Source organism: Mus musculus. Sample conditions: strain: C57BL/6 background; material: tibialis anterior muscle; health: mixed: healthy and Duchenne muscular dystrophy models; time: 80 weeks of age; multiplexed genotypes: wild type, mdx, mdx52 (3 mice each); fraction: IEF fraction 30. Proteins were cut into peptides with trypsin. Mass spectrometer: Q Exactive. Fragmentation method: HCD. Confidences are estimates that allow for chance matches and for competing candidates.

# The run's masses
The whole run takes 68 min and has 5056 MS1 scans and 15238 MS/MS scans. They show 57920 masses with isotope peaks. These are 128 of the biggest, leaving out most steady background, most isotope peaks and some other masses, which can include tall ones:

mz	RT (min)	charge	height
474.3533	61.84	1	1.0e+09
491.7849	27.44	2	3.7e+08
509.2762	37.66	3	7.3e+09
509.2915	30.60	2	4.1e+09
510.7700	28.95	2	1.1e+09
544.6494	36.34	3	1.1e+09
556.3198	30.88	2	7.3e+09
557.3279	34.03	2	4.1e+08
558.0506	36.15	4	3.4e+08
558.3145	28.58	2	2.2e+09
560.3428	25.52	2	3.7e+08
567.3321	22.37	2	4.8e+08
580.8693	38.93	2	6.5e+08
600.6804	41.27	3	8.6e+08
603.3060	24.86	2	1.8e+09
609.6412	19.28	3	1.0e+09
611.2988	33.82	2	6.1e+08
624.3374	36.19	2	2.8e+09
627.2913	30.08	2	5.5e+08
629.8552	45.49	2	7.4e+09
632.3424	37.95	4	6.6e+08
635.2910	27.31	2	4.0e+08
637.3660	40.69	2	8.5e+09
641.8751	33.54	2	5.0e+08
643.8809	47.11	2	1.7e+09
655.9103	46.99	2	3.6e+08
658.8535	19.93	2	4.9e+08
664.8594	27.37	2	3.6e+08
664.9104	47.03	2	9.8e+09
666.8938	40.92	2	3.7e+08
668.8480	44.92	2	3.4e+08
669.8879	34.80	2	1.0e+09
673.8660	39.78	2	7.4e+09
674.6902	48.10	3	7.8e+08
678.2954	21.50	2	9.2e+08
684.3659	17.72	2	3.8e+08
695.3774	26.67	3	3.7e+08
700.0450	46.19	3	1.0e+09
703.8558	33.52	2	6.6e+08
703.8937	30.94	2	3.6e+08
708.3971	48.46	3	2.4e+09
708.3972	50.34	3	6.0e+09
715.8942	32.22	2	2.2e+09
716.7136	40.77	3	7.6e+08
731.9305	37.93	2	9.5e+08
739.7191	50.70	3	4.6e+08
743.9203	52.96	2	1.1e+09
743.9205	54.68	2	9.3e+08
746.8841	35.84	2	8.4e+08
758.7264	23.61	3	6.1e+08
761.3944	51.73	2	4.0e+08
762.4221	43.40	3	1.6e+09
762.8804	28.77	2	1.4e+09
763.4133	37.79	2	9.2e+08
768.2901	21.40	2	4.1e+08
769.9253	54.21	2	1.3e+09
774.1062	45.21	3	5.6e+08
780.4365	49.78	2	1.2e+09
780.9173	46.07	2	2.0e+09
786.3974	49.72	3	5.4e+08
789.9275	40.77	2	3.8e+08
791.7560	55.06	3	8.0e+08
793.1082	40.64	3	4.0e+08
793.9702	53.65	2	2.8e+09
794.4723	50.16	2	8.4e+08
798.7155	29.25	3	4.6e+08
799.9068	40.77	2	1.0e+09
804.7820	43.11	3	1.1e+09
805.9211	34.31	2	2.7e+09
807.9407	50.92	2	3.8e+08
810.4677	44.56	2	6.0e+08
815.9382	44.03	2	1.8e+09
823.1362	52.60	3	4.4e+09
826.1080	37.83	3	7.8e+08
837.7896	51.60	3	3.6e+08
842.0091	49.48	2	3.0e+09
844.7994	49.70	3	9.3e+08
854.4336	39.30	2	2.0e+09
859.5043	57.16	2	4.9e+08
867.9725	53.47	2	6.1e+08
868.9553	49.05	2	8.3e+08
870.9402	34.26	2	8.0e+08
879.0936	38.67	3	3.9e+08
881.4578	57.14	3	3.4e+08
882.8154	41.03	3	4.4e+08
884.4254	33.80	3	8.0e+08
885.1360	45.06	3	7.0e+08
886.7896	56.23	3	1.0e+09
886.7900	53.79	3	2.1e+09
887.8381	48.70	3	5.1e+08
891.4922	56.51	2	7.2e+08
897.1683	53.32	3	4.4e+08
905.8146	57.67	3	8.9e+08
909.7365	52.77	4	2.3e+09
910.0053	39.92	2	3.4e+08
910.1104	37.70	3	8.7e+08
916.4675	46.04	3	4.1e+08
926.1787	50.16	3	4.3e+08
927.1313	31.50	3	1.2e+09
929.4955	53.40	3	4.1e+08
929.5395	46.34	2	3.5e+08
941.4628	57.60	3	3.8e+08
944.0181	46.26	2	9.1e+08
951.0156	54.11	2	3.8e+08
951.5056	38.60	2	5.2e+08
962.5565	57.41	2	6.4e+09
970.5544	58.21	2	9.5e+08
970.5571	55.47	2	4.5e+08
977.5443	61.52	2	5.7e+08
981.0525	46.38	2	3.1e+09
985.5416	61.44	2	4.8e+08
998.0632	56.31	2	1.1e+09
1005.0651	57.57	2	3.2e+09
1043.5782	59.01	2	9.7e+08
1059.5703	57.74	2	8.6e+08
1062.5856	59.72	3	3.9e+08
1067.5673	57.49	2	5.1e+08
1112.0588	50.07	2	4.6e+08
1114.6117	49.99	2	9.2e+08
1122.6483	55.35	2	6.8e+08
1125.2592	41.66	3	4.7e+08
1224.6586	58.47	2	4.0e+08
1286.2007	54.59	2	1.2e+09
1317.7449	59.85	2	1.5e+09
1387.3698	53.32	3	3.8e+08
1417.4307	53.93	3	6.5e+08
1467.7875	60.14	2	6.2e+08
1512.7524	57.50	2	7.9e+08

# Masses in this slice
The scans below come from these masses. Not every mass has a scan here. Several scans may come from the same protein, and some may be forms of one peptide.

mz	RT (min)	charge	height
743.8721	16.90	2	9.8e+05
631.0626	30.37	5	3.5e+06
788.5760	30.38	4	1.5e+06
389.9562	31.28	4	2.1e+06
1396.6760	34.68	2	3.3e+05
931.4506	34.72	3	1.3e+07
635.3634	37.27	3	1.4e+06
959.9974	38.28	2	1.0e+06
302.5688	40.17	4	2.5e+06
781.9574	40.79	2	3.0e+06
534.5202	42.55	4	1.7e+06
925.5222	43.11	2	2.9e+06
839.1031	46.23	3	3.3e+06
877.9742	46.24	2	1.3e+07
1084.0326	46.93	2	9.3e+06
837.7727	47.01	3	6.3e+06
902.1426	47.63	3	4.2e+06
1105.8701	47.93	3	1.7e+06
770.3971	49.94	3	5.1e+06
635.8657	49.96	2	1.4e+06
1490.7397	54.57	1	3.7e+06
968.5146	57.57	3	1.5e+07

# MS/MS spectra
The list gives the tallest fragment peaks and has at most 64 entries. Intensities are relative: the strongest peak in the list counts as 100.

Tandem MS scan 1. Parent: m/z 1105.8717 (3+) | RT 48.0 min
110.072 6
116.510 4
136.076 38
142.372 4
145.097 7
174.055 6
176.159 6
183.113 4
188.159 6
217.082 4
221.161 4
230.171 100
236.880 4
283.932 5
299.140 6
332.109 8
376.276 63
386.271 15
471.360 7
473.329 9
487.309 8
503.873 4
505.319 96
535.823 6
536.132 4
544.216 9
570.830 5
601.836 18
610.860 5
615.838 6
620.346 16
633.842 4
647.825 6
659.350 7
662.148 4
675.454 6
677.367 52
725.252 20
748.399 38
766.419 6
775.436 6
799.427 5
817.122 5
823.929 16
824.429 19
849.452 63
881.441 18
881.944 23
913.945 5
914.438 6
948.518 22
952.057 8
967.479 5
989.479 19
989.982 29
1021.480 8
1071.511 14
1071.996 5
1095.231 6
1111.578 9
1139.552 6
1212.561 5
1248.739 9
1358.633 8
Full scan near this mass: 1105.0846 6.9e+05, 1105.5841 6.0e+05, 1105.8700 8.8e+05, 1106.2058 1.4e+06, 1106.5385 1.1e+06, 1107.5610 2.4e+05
Proposed peptides:
1. (tmt)-RIM(ox)FINNC(cam)SLTDDSEYYVTAGDEK(tmt), probability 90%
Interpreted peaks: 136.076 imm(Y), 217.082 internal TD, 230.171 cleaved tag, 332.109 internal TDD, 376.276 y1, 386.271 b1, 471.360 a2, 487.309 y2-18, 505.319 y2, 620.346 y3, 659.350 y4-18, 677.367 y4, 748.399 y5, 849.452 y6, 948.518 y7, 1021.480 b15^2, 1111.578 y8

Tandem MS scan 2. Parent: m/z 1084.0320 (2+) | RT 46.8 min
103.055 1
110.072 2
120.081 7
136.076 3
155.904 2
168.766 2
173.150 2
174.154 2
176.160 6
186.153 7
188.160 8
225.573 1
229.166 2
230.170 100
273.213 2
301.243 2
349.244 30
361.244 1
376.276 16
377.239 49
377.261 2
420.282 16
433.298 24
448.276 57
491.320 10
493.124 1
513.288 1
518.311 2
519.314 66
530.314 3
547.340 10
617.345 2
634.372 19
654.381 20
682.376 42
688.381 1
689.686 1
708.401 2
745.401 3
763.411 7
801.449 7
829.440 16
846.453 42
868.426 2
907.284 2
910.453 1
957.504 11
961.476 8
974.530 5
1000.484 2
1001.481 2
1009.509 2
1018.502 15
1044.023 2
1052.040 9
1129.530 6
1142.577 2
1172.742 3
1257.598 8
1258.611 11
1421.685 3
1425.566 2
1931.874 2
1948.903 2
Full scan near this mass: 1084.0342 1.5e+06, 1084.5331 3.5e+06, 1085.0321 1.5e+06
Proposed peptides:
1. (tmt)-FAAYFQQGDM(ox)ESNGK(tmt), probability 99%
Interpreted peaks: 120.081 imm(F), 136.076 imm(Y), 230.170 cleaved tag, 349.244 a1, 376.276 y1, 377.239 b1, 420.282 a2, 433.298 y2, 448.276 b2, 491.320 a3, 519.314 b3, 530.314 y3-17, 547.340 y3, 617.345 y4-17, 634.372 y4, 654.381 a4, 682.376 b4, 745.401 y5-18, 763.411 y5, 801.449 a5, 829.440 b5, 846.453 y6-64, 910.453 y6, 957.504 b6, 961.476 y7-64, 1018.502 y8-64, 1142.577 b8, 1421.685 y11-64

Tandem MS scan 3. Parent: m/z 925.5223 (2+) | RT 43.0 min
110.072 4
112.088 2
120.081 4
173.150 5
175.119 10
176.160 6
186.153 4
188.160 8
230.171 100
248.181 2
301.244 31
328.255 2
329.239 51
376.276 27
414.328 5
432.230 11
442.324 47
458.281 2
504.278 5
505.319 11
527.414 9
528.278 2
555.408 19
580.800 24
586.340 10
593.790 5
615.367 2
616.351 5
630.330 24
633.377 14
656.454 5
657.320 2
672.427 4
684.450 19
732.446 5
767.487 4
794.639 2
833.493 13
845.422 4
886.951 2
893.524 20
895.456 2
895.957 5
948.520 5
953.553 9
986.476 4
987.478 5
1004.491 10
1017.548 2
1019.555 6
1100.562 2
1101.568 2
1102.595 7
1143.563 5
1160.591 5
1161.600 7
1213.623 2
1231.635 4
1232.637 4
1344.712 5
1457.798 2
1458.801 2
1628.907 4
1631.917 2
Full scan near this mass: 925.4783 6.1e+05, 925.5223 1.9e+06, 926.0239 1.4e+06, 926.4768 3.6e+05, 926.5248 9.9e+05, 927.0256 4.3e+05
Proposed peptides:
1. (tmt)-VLIEM(ox)ADTVQEK(tmt), probability 99%
Interpreted peaks: 230.171 cleaved tag, 301.244 a1, 329.239 b1, 376.276 y1, 414.328 a2, 442.324 b2, 505.319 y2, 527.414 a3, 555.408 b3, 615.367 y3-18, 616.351 y3-17, 633.377 y3, 656.454 a4, 684.450 b4, 732.446 y4, 767.487 b5-64, 833.493 y5, 893.524 precursor-64^2, 948.520 y6, 953.553 b7-64, 1017.548 b7, 1019.555 y7, 1102.595 y8-64, 1231.635 y9-64, 1232.637 y9-64 iso1, 1457.798 y11-64, 1458.801 y11-64 iso1

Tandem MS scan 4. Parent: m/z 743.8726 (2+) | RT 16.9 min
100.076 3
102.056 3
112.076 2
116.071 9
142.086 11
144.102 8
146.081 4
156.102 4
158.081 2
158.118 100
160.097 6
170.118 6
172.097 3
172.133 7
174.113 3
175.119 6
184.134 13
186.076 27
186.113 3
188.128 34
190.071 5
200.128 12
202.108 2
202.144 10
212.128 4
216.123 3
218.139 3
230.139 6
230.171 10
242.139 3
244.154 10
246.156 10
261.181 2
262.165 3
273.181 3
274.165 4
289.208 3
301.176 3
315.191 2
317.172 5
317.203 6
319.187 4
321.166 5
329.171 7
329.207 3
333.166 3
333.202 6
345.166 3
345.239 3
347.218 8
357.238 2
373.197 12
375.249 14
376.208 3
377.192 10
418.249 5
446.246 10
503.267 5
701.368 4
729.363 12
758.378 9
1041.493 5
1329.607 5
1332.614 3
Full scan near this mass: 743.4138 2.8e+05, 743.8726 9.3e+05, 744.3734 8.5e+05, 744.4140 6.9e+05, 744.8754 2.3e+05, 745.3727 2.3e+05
Proposed peptides:
1. (tmt)-SEGPEPTQGEAR, probability 75%
Interpreted peaks: 102.056 imm(E), 175.119 y1, 230.171 cleaved tag, 246.156 y2, 289.208 a1, 317.203 b1, 418.249 a2, 446.246 b2, 503.267 b3, 701.368 a5, 729.363 b5, 758.378 y7, 1041.493 y10

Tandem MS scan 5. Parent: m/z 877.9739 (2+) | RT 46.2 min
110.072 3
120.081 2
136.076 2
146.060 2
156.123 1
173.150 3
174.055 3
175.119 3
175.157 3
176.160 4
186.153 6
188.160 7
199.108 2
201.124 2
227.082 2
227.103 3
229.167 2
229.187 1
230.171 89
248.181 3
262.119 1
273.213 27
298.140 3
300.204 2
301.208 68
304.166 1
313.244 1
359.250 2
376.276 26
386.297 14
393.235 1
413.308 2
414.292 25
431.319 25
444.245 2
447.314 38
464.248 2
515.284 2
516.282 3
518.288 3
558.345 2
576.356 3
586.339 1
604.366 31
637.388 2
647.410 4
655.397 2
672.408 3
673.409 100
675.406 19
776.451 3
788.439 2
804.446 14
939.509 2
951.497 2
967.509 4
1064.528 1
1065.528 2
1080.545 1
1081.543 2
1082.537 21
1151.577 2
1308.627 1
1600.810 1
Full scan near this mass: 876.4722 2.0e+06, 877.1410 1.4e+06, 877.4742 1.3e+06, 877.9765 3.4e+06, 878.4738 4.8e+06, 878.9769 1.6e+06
Proposed peptides:
1. (tmt)-AIW(kyn)AEYDPEAK(tmt), probability 90%
Interpreted peaks: 136.076 imm(Y), 199.108 internal PE-28, 227.103 internal PE, 230.171 cleaved tag, 262.119 internal W(kyn)A, 273.213 a1, 298.140 internal PEA, 301.208 b1, 304.166 internal IW(kyn), 359.250 y1-17, 376.276 y1, 386.297 a2, 414.292 b2, 447.314 y2, 558.345 y3-18, 576.356 y3, 604.366 b3, 647.410 a4, 655.397 y4-18, 673.409 y4, 675.406 b4, 776.451 a5, 788.439 y5, 804.446 b5, 939.509 a6, 951.497 y6, 967.509 b6, 1064.528 b7-18, 1065.528 b7-18 iso1, 1080.545 y7, 1081.543 y7 iso1, 1082.537 b7, 1151.577 y8, 1308.627 b9

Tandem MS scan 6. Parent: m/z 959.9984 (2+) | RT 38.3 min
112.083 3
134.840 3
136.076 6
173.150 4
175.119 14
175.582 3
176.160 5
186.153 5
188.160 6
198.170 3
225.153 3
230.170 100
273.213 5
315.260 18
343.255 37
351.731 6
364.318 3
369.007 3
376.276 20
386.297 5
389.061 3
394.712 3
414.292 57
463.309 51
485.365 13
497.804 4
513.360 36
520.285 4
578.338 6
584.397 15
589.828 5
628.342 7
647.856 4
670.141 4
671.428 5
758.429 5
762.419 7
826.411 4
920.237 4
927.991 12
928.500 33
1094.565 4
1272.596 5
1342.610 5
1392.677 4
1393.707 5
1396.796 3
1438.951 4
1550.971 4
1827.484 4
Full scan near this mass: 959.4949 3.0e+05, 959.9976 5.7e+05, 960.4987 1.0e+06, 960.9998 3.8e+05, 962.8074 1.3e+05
Proposed peptides:
1. (tmt)-LAVASGYSDM(ox)TDSK(tmt), probability 99%
Interpreted peaks: 136.076 imm(Y), 230.170 cleaved tag, 315.260 a1, 343.255 b1, 376.276 y1, 386.297 a2, 414.292 b2, 463.309 y2, 485.365 a3, 513.360 b3, 578.338 y3, 584.397 b4, 671.428 b5, 762.419 y5-64, 826.411 y5, 927.991 precursor-64^2, 1392.677 b12-64

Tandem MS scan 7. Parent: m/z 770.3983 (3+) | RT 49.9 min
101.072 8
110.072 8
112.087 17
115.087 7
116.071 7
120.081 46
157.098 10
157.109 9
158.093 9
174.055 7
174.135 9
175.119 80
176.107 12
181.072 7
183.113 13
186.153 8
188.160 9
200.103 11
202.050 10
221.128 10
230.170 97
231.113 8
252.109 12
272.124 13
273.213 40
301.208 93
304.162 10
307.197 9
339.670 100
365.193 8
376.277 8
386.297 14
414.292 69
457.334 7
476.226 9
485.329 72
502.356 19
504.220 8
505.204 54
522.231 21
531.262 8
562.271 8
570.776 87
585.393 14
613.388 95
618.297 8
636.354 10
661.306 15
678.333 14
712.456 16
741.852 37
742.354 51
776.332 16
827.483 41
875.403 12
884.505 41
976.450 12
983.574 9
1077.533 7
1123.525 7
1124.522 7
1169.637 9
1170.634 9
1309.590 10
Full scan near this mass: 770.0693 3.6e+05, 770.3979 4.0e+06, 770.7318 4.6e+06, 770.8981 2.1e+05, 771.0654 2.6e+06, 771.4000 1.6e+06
Proposed peptides:
1. (tmt)-ALAQVDGVADFTVDRW(diox)ER, probability 90%
Interpreted peaks: 101.072 imm(Q), 112.087 imm(R-17), 120.081 imm(F), 157.098 internal GV, 157.109 y1-18, 158.093 y1-17, 175.119 y1, 200.103 internal AQ, 230.170 cleaved tag, 272.124 internal VDG, 273.213 a1, 301.208 b1, 304.162 y2, 339.670 y4^2, 386.297 a2, 414.292 b2, 457.334 a3, 485.329 b3, 504.220 y3-18, 505.204 y3-17, 522.231 y3, 570.776 y8^2, 585.393 a4, 613.388 b4, 661.306 y4-17, 678.333 y4, 712.456 b5, 741.852 y12^2, 742.354 y12^2 iso1, 776.332 y5-17, 827.483 b6, 875.403 y6-17, 884.505 b7, 976.450 y7-17, 983.574 b8, 1123.525 y8-17, 1124.522 y8-17 iso1, 1169.637 b10, 1170.634 b10 iso1, 1309.590 y10-17

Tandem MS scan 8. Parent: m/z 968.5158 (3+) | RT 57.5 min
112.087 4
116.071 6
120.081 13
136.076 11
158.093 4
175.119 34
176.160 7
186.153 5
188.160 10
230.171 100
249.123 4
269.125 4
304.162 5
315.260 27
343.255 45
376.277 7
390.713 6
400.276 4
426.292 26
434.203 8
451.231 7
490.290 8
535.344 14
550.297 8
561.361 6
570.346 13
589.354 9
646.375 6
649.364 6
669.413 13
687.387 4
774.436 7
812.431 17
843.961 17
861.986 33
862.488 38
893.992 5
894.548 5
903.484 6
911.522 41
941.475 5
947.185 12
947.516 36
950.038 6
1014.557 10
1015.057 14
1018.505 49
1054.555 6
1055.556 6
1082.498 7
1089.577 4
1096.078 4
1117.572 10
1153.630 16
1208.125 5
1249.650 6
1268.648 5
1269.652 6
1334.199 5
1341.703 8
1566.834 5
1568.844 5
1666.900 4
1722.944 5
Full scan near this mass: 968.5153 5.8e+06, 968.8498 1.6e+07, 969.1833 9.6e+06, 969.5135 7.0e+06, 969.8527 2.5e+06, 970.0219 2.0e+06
Proposed peptides:
1. (tmt)-LM(ox)YGQEDVPK(tmt)DVLEYVVFER, probability 99%
Interpreted peaks: 112.087 imm(R-17), 120.081 imm(F), 136.076 imm(Y), 158.093 y1-17, 175.119 y1, 230.171 cleaved tag, 304.162 y2, 315.260 a1, 343.255 b1, 426.292 b2-64, 434.203 y3-17, 451.231 y3, 490.290 b2, 550.297 y4, 570.346 internal PK(tmt)D, 589.354 b3-64, 646.375 b4-64, 649.364 y5, 669.413 internal DVPK(tmt), 774.436 b5-64, 812.431 y6, 861.986 y12^2, 862.488 y12^2 iso1, 903.484 b6-64, 911.522 y13^2, 941.475 y7, 947.185 precursor-64^3, 947.516 precursor-64^3 iso1, 1018.505 b7-64, 1054.555 y8, 1055.556 y8 iso1, 1082.498 b7, 1117.572 y17-17^2, 1153.630 y9, 1268.648 y10, 1269.652 y10 iso1

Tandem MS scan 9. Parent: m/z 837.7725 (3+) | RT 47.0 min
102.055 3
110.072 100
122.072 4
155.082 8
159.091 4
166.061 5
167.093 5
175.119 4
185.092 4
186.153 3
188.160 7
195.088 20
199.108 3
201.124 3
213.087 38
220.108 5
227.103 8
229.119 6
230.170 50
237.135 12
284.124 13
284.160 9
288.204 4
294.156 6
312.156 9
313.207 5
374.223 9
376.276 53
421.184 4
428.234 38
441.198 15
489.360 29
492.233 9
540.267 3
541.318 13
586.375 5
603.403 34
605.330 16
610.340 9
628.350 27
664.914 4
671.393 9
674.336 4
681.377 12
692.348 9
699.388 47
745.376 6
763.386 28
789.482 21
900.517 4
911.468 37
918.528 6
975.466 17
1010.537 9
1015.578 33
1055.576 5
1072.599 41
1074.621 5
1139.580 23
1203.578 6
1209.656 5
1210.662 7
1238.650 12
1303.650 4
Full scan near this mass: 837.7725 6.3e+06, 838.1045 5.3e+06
Proposed peptides:
1. (tmt)-M(ox)DISAPDVEVHGPEWNLK(tmt), probability 99%
Interpreted peaks: 102.055 imm(E), 110.072 imm(H), 155.082 internal GP, 159.091 imm(W), 167.093 internal HG-28, 185.092 internal PD-28, 195.088 internal HG, 199.108 internal PE-28, 201.124 internal IS, 213.087 internal PD, 227.103 internal PE, 229.119 internal DI, 230.170 cleaved tag, 237.135 internal VH, 284.124 internal APD, 294.156 internal VHG, 312.156 internal PDV, 376.276 y1, 421.184 internal HGPE, 428.234 b2-64, 441.198 internal PDVE, 489.360 y2, 492.233 b2, 540.267 internal PDVEV, 541.318 b3-64, 586.375 y3-17, 603.403 y3, 605.330 y8^2, 628.350 b4-64, 674.336 b4-18, 692.348 b4, 699.388 b5-64, 745.376 b5-18, 763.386 b5, 789.482 y4, 900.517 y5-18, 911.468 b7-64, 918.528 y5, 975.466 b7, 1010.537 y16^2, 1015.578 y6, 1055.576 y7-17, 1072.599 y7, 1139.580 b9-64, 1203.578 b9, 1209.656 y8, 1210.662 y8 iso1, 1238.650 b10-64

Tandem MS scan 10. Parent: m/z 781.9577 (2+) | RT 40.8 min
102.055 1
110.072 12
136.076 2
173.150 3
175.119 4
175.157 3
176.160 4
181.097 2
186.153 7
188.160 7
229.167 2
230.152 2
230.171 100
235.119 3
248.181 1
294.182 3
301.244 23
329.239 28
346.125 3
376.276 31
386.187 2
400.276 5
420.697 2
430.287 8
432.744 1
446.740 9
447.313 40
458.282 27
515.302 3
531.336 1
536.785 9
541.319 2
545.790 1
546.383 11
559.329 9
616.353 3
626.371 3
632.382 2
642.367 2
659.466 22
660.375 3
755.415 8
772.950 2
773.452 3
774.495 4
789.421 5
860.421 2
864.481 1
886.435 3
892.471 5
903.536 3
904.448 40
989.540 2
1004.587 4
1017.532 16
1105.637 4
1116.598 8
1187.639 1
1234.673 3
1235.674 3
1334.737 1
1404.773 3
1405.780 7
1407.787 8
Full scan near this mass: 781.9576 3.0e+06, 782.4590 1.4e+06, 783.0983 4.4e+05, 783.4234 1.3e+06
Proposed peptides:
1. (tmt)-VETTEDLVAK(tmt), probability 99%
Interpreted peaks: 102.055 imm(E), 230.171 cleaved tag, 301.244 a1, 329.239 b1, 346.125 internal TED, 376.276 y1, 430.287 a2, 447.313 y2, 458.282 b2, 531.336 a3, 541.319 b3-18, 546.383 y3, 559.329 b3, 632.382 a4, 642.367 b4-18, 659.466 y4, 660.375 b4, 772.950 precursor-18^2, 773.452 precursor-18^2 iso1, 774.495 y5, 789.421 b5, 886.435 b6-18, 903.536 y6, 904.448 b6, 989.540 a7, 1004.587 y7, 1017.532 b7, 1105.637 y8, 1116.598 b8, 1187.639 b9, 1234.673 y9, 1235.674 y9 iso1

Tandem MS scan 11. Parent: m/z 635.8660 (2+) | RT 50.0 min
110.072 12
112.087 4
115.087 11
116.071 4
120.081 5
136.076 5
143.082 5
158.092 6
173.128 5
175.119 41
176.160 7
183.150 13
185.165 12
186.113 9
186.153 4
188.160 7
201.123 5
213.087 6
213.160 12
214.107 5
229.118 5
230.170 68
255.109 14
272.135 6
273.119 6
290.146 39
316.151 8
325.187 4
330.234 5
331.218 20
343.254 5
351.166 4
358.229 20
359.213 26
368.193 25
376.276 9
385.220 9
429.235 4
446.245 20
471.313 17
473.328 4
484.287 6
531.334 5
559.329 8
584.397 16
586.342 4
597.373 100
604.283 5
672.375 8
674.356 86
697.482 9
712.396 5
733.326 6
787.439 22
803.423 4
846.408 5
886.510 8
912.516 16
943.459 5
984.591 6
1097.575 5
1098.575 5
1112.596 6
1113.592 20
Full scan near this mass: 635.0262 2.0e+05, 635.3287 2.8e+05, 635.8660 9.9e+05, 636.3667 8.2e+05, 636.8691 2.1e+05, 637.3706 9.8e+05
Proposed peptides:
1. (tmt)-ESIDLVLD(-h2o)R, probability 85%
Interpreted peaks: 112.087 imm(R-17), 158.092 y1-17, 173.128 internal SI-28, 175.119 y1, 185.165 internal LV-28, 201.123 internal SI, 213.160 internal LV, 229.118 internal ID, 230.170 cleaved tag, 255.109 y2-17, 272.135 y2, 316.151 internal SID, 331.218 a1, 359.213 b1, 368.193 y3-17, 385.220 y3, 429.235 internal SIDL, 446.245 b2, 484.287 y4, 531.334 a3, 559.329 b3, 597.373 y5, 674.356 b4, 712.396 y6, 787.439 b5, 886.510 b6, 912.516 y8

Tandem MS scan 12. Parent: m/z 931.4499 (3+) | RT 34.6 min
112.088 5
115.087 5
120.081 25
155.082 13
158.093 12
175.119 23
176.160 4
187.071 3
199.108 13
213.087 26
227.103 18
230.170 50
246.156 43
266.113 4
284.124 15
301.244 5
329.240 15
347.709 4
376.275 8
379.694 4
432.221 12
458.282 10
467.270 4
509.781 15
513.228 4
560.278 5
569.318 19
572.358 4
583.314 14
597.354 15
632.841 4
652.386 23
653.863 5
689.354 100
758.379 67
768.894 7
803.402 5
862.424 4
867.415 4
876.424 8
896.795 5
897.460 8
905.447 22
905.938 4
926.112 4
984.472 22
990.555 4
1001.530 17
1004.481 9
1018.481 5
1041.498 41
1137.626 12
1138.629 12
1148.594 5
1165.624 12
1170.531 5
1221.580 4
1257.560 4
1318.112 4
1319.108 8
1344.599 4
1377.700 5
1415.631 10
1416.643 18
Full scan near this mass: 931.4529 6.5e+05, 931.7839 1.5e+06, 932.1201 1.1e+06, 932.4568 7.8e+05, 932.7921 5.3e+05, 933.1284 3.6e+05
Proposed peptides:
1. (tmt)-VERPYSGFPDASSEGPEPTQGEAR, probability 99%
Interpreted peaks: 112.088 imm(R-17), 120.081 imm(F), 155.082 internal GP, 158.093 y1-17, 175.119 y1, 187.071 internal DA, 199.108 internal PT, 213.087 internal PD, 227.103 internal PE, 230.170 cleaved tag, 246.156 y2, 284.124 internal PDA, 301.244 a1, 329.240 b1, 347.709 b4-17^2, 379.694 y7^2, 432.221 y4, 458.282 b2, 509.781 b7^2, 513.228 internal PTQGE, 560.278 y5, 583.314 b8^2, 597.354 b3-17, 689.354 b10^2, 758.379 y7, 867.415 b14-18^2, 876.424 b14^2, 984.472 y9, 1001.530 b7-17, 1041.498 y10, 1137.626 a8, 1138.629 a8 iso1, 1148.594 b8-17, 1165.624 b8, 1170.531 y11, 1257.560 y12, 1344.599 y13, 1377.700 b10, 1415.631 y14

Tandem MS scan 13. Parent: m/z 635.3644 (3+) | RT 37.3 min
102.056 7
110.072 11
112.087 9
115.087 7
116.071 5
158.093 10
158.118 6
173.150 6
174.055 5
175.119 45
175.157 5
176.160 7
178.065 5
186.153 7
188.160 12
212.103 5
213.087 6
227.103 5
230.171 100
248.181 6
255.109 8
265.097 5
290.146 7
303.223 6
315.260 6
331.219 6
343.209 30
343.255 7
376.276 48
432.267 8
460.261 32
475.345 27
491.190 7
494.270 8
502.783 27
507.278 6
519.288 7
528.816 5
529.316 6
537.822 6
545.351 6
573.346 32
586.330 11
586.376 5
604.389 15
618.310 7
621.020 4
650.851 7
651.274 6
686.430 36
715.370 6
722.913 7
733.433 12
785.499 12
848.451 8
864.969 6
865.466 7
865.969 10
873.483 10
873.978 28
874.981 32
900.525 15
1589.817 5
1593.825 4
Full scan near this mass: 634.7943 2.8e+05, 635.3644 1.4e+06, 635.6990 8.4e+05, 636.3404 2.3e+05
Proposed peptides:
1. (tmt)-TELLVDRDEEVK(tmt), probability 99%
Interpreted peaks: 102.056 imm(E), 112.087 imm(R-17), 230.171 cleaved tag, 303.223 a1, 331.219 b1, 376.276 y1, 432.267 a2, 460.261 b2, 475.345 y2, 494.270 y6-17^2, 502.783 y6^2, 528.816 b7^2, 529.316 b7^2 iso1, 545.351 a3, 573.346 b3, 586.330 b8^2, 586.376 y3-18, 604.389 y3, 650.851 b9^2, 686.430 b4, 715.370 b10^2, 722.913 y10^2, 733.433 y4, 785.499 b5, 848.451 y5, 900.525 b6

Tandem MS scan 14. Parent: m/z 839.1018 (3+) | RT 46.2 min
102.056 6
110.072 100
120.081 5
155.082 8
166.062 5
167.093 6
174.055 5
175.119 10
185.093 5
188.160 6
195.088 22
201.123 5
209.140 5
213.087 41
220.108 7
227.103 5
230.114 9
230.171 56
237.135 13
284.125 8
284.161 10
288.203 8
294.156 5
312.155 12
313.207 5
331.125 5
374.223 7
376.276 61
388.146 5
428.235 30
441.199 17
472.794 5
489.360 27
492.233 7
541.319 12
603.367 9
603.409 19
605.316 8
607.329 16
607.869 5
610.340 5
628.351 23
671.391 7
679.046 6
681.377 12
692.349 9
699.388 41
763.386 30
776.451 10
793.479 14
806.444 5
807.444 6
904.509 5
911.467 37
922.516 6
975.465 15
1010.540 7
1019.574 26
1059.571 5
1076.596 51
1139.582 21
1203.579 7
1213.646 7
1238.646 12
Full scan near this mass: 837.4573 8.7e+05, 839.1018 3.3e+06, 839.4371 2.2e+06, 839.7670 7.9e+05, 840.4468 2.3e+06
Compared with scan 9, this peptide measures about 3.99 Da heavier. Recurring here: that scan's b2, b4, b5, b7, b9, y1, y2 and y3. Shifted by that mass: scan 9's y4 to 793.479, y5 to 922.516, y6 to 1019.574, y7 to 1076.596, y8 to 1213.646.
Proposed peptides:
1. (tmt)-M(ox)DISAPDVEVHGPEW(kyn)NLK(tmt), probability 90%
Interpreted peaks: 102.056 imm(E), 110.072 imm(H), 155.082 internal GP, 167.093 internal HG-28, 185.093 internal PD-28, 195.088 internal HG, 201.123 internal IS, 209.140 internal VH-28, 213.087 internal PD, 227.103 internal PE, 230.171 cleaved tag, 237.135 internal VH, 284.125 internal APD, 294.156 internal VHG, 312.155 internal PDV, 376.276 y1, 428.235 b2-64, 441.199 internal PDVE, 489.360 y2, 492.233 b2, 541.319 b3-64, 603.409 y3, 605.316 b3, 607.329 y8^2, 628.351 b4-64, 692.349 b4, 699.388 b5-64, 763.386 b5, 776.451 y4-17, 793.479 y4, 904.509 y5-18, 911.467 b7-64, 922.516 y5, 975.465 b7, 1010.540 b8-64, 1019.574 y6, 1059.571 y7-17, 1076.596 y7, 1139.582 b9-64, 1203.579 b9, 1213.646 y8, 1238.646 b10-64

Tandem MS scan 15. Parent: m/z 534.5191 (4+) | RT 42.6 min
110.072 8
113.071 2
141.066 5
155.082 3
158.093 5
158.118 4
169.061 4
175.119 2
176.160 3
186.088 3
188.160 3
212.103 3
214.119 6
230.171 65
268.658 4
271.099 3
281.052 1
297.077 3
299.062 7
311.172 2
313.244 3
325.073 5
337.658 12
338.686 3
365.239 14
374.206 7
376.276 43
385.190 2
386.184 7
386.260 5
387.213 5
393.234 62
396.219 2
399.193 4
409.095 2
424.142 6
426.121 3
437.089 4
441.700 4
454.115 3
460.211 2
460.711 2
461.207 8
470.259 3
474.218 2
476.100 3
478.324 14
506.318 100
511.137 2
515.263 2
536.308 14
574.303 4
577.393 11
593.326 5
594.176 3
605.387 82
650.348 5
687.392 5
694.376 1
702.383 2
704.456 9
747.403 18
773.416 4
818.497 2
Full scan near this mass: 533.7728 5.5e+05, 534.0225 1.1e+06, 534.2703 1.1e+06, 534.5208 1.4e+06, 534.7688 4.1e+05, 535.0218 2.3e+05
Proposed peptides: no peptide assigned

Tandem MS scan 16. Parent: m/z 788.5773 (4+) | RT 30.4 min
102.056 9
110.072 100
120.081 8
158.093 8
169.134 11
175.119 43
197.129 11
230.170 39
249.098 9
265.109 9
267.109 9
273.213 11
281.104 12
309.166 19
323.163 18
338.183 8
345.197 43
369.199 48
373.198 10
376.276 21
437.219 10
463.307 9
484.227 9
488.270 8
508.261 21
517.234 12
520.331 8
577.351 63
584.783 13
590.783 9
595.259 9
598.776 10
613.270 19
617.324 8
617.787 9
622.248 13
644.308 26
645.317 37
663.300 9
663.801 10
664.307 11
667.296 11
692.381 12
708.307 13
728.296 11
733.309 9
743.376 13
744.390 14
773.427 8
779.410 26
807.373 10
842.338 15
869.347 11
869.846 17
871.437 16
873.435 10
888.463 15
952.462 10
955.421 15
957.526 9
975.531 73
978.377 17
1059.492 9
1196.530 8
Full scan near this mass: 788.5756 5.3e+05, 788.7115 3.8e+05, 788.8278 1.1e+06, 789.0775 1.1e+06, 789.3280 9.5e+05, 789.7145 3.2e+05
Proposed peptides:
1. (tmt)-DYHVEC(cam)YHC(cam)EDC(cam)GLELNDEDGHR, probability 99%
Interpreted peaks: 102.056 imm(E), 110.072 imm(H), 158.093 y1-17, 175.119 y1, 230.170 cleaved tag, 323.163 b3^2, 345.197 b1, 369.199 y3, 437.219 b5^2, 484.227 y4, 508.261 b2, 517.234 b6^2, 595.259 y5-18, 613.270 y5, 617.324 a3, 645.317 b3, 667.296 b8^2, 728.296 y6, 744.390 b4, 842.338 y7, 869.347 b11^2, 869.846 b11^2 iso1, 873.435 b5, 955.421 y8, 978.377 y16^2, 1196.530 b7

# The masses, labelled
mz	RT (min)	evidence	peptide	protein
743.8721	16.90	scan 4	(tmt)-SEGPEPTQGEAR (uncertain)	Cavin1, if the peptide is right
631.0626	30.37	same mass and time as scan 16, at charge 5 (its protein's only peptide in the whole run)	(tmt)-DYHVEC(cam)YHC(cam)EDC(cam)GLELNDEDGHR	Limd1 (rests on one peptide)
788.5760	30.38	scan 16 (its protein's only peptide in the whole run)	(tmt)-DYHVEC(cam)YHC(cam)EDC(cam)GLELNDEDGHR	Limd1 (rests on one peptide)
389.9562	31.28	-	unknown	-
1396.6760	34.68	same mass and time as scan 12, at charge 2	(tmt)-VERPYSGFPDASSEGPEPTQGEAR	Cavin1
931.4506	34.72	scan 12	(tmt)-VERPYSGFPDASSEGPEPTQGEAR	Cavin1
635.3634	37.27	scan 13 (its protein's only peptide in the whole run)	(tmt)-TELLVDRDEEVK(tmt)	Etnk1 (rests on one peptide)
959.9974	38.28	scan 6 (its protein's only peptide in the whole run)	(tmt)-LAVASGYSDM(ox)TDSK(tmt)	Dtx2 (rests on one peptide)
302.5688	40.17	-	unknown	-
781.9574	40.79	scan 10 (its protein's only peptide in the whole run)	(tmt)-VETTEDLVAK(tmt)	Etfb (rests on one peptide)
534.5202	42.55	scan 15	unknown	-
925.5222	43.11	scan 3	(tmt)-VLIEM(ox)ADTVQEK(tmt)	Plcl1
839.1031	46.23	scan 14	(tmt)-M(ox)DISAPDVEVHGPEW(kyn)NLK(tmt)	Ahnak
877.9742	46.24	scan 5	(tmt)-AIW(kyn)AEYDPEAK(tmt)	Cacna1s
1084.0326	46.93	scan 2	(tmt)-FAAYFQQGDM(ox)ESNGK(tmt)	Gpi
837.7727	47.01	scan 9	(tmt)-M(ox)DISAPDVEVHGPEWNLK(tmt)	Ahnak
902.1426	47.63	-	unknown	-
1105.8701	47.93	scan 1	(tmt)-RIM(ox)FINNC(cam)SLTDDSEYYVTAGDEK(tmt)	Mybpc1
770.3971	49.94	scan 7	(tmt)-ALAQVDGVADFTVDRW(diox)ER	Cpox
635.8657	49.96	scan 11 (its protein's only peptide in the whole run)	(tmt)-ESIDLVLD(-h2o)R	Tuba8 (rests on one peptide)
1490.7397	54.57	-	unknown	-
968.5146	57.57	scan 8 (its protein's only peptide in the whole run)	(tmt)-LM(ox)YGQEDVPK(tmt)DVLEYVVFER	Mrpl45 (rests on one peptide)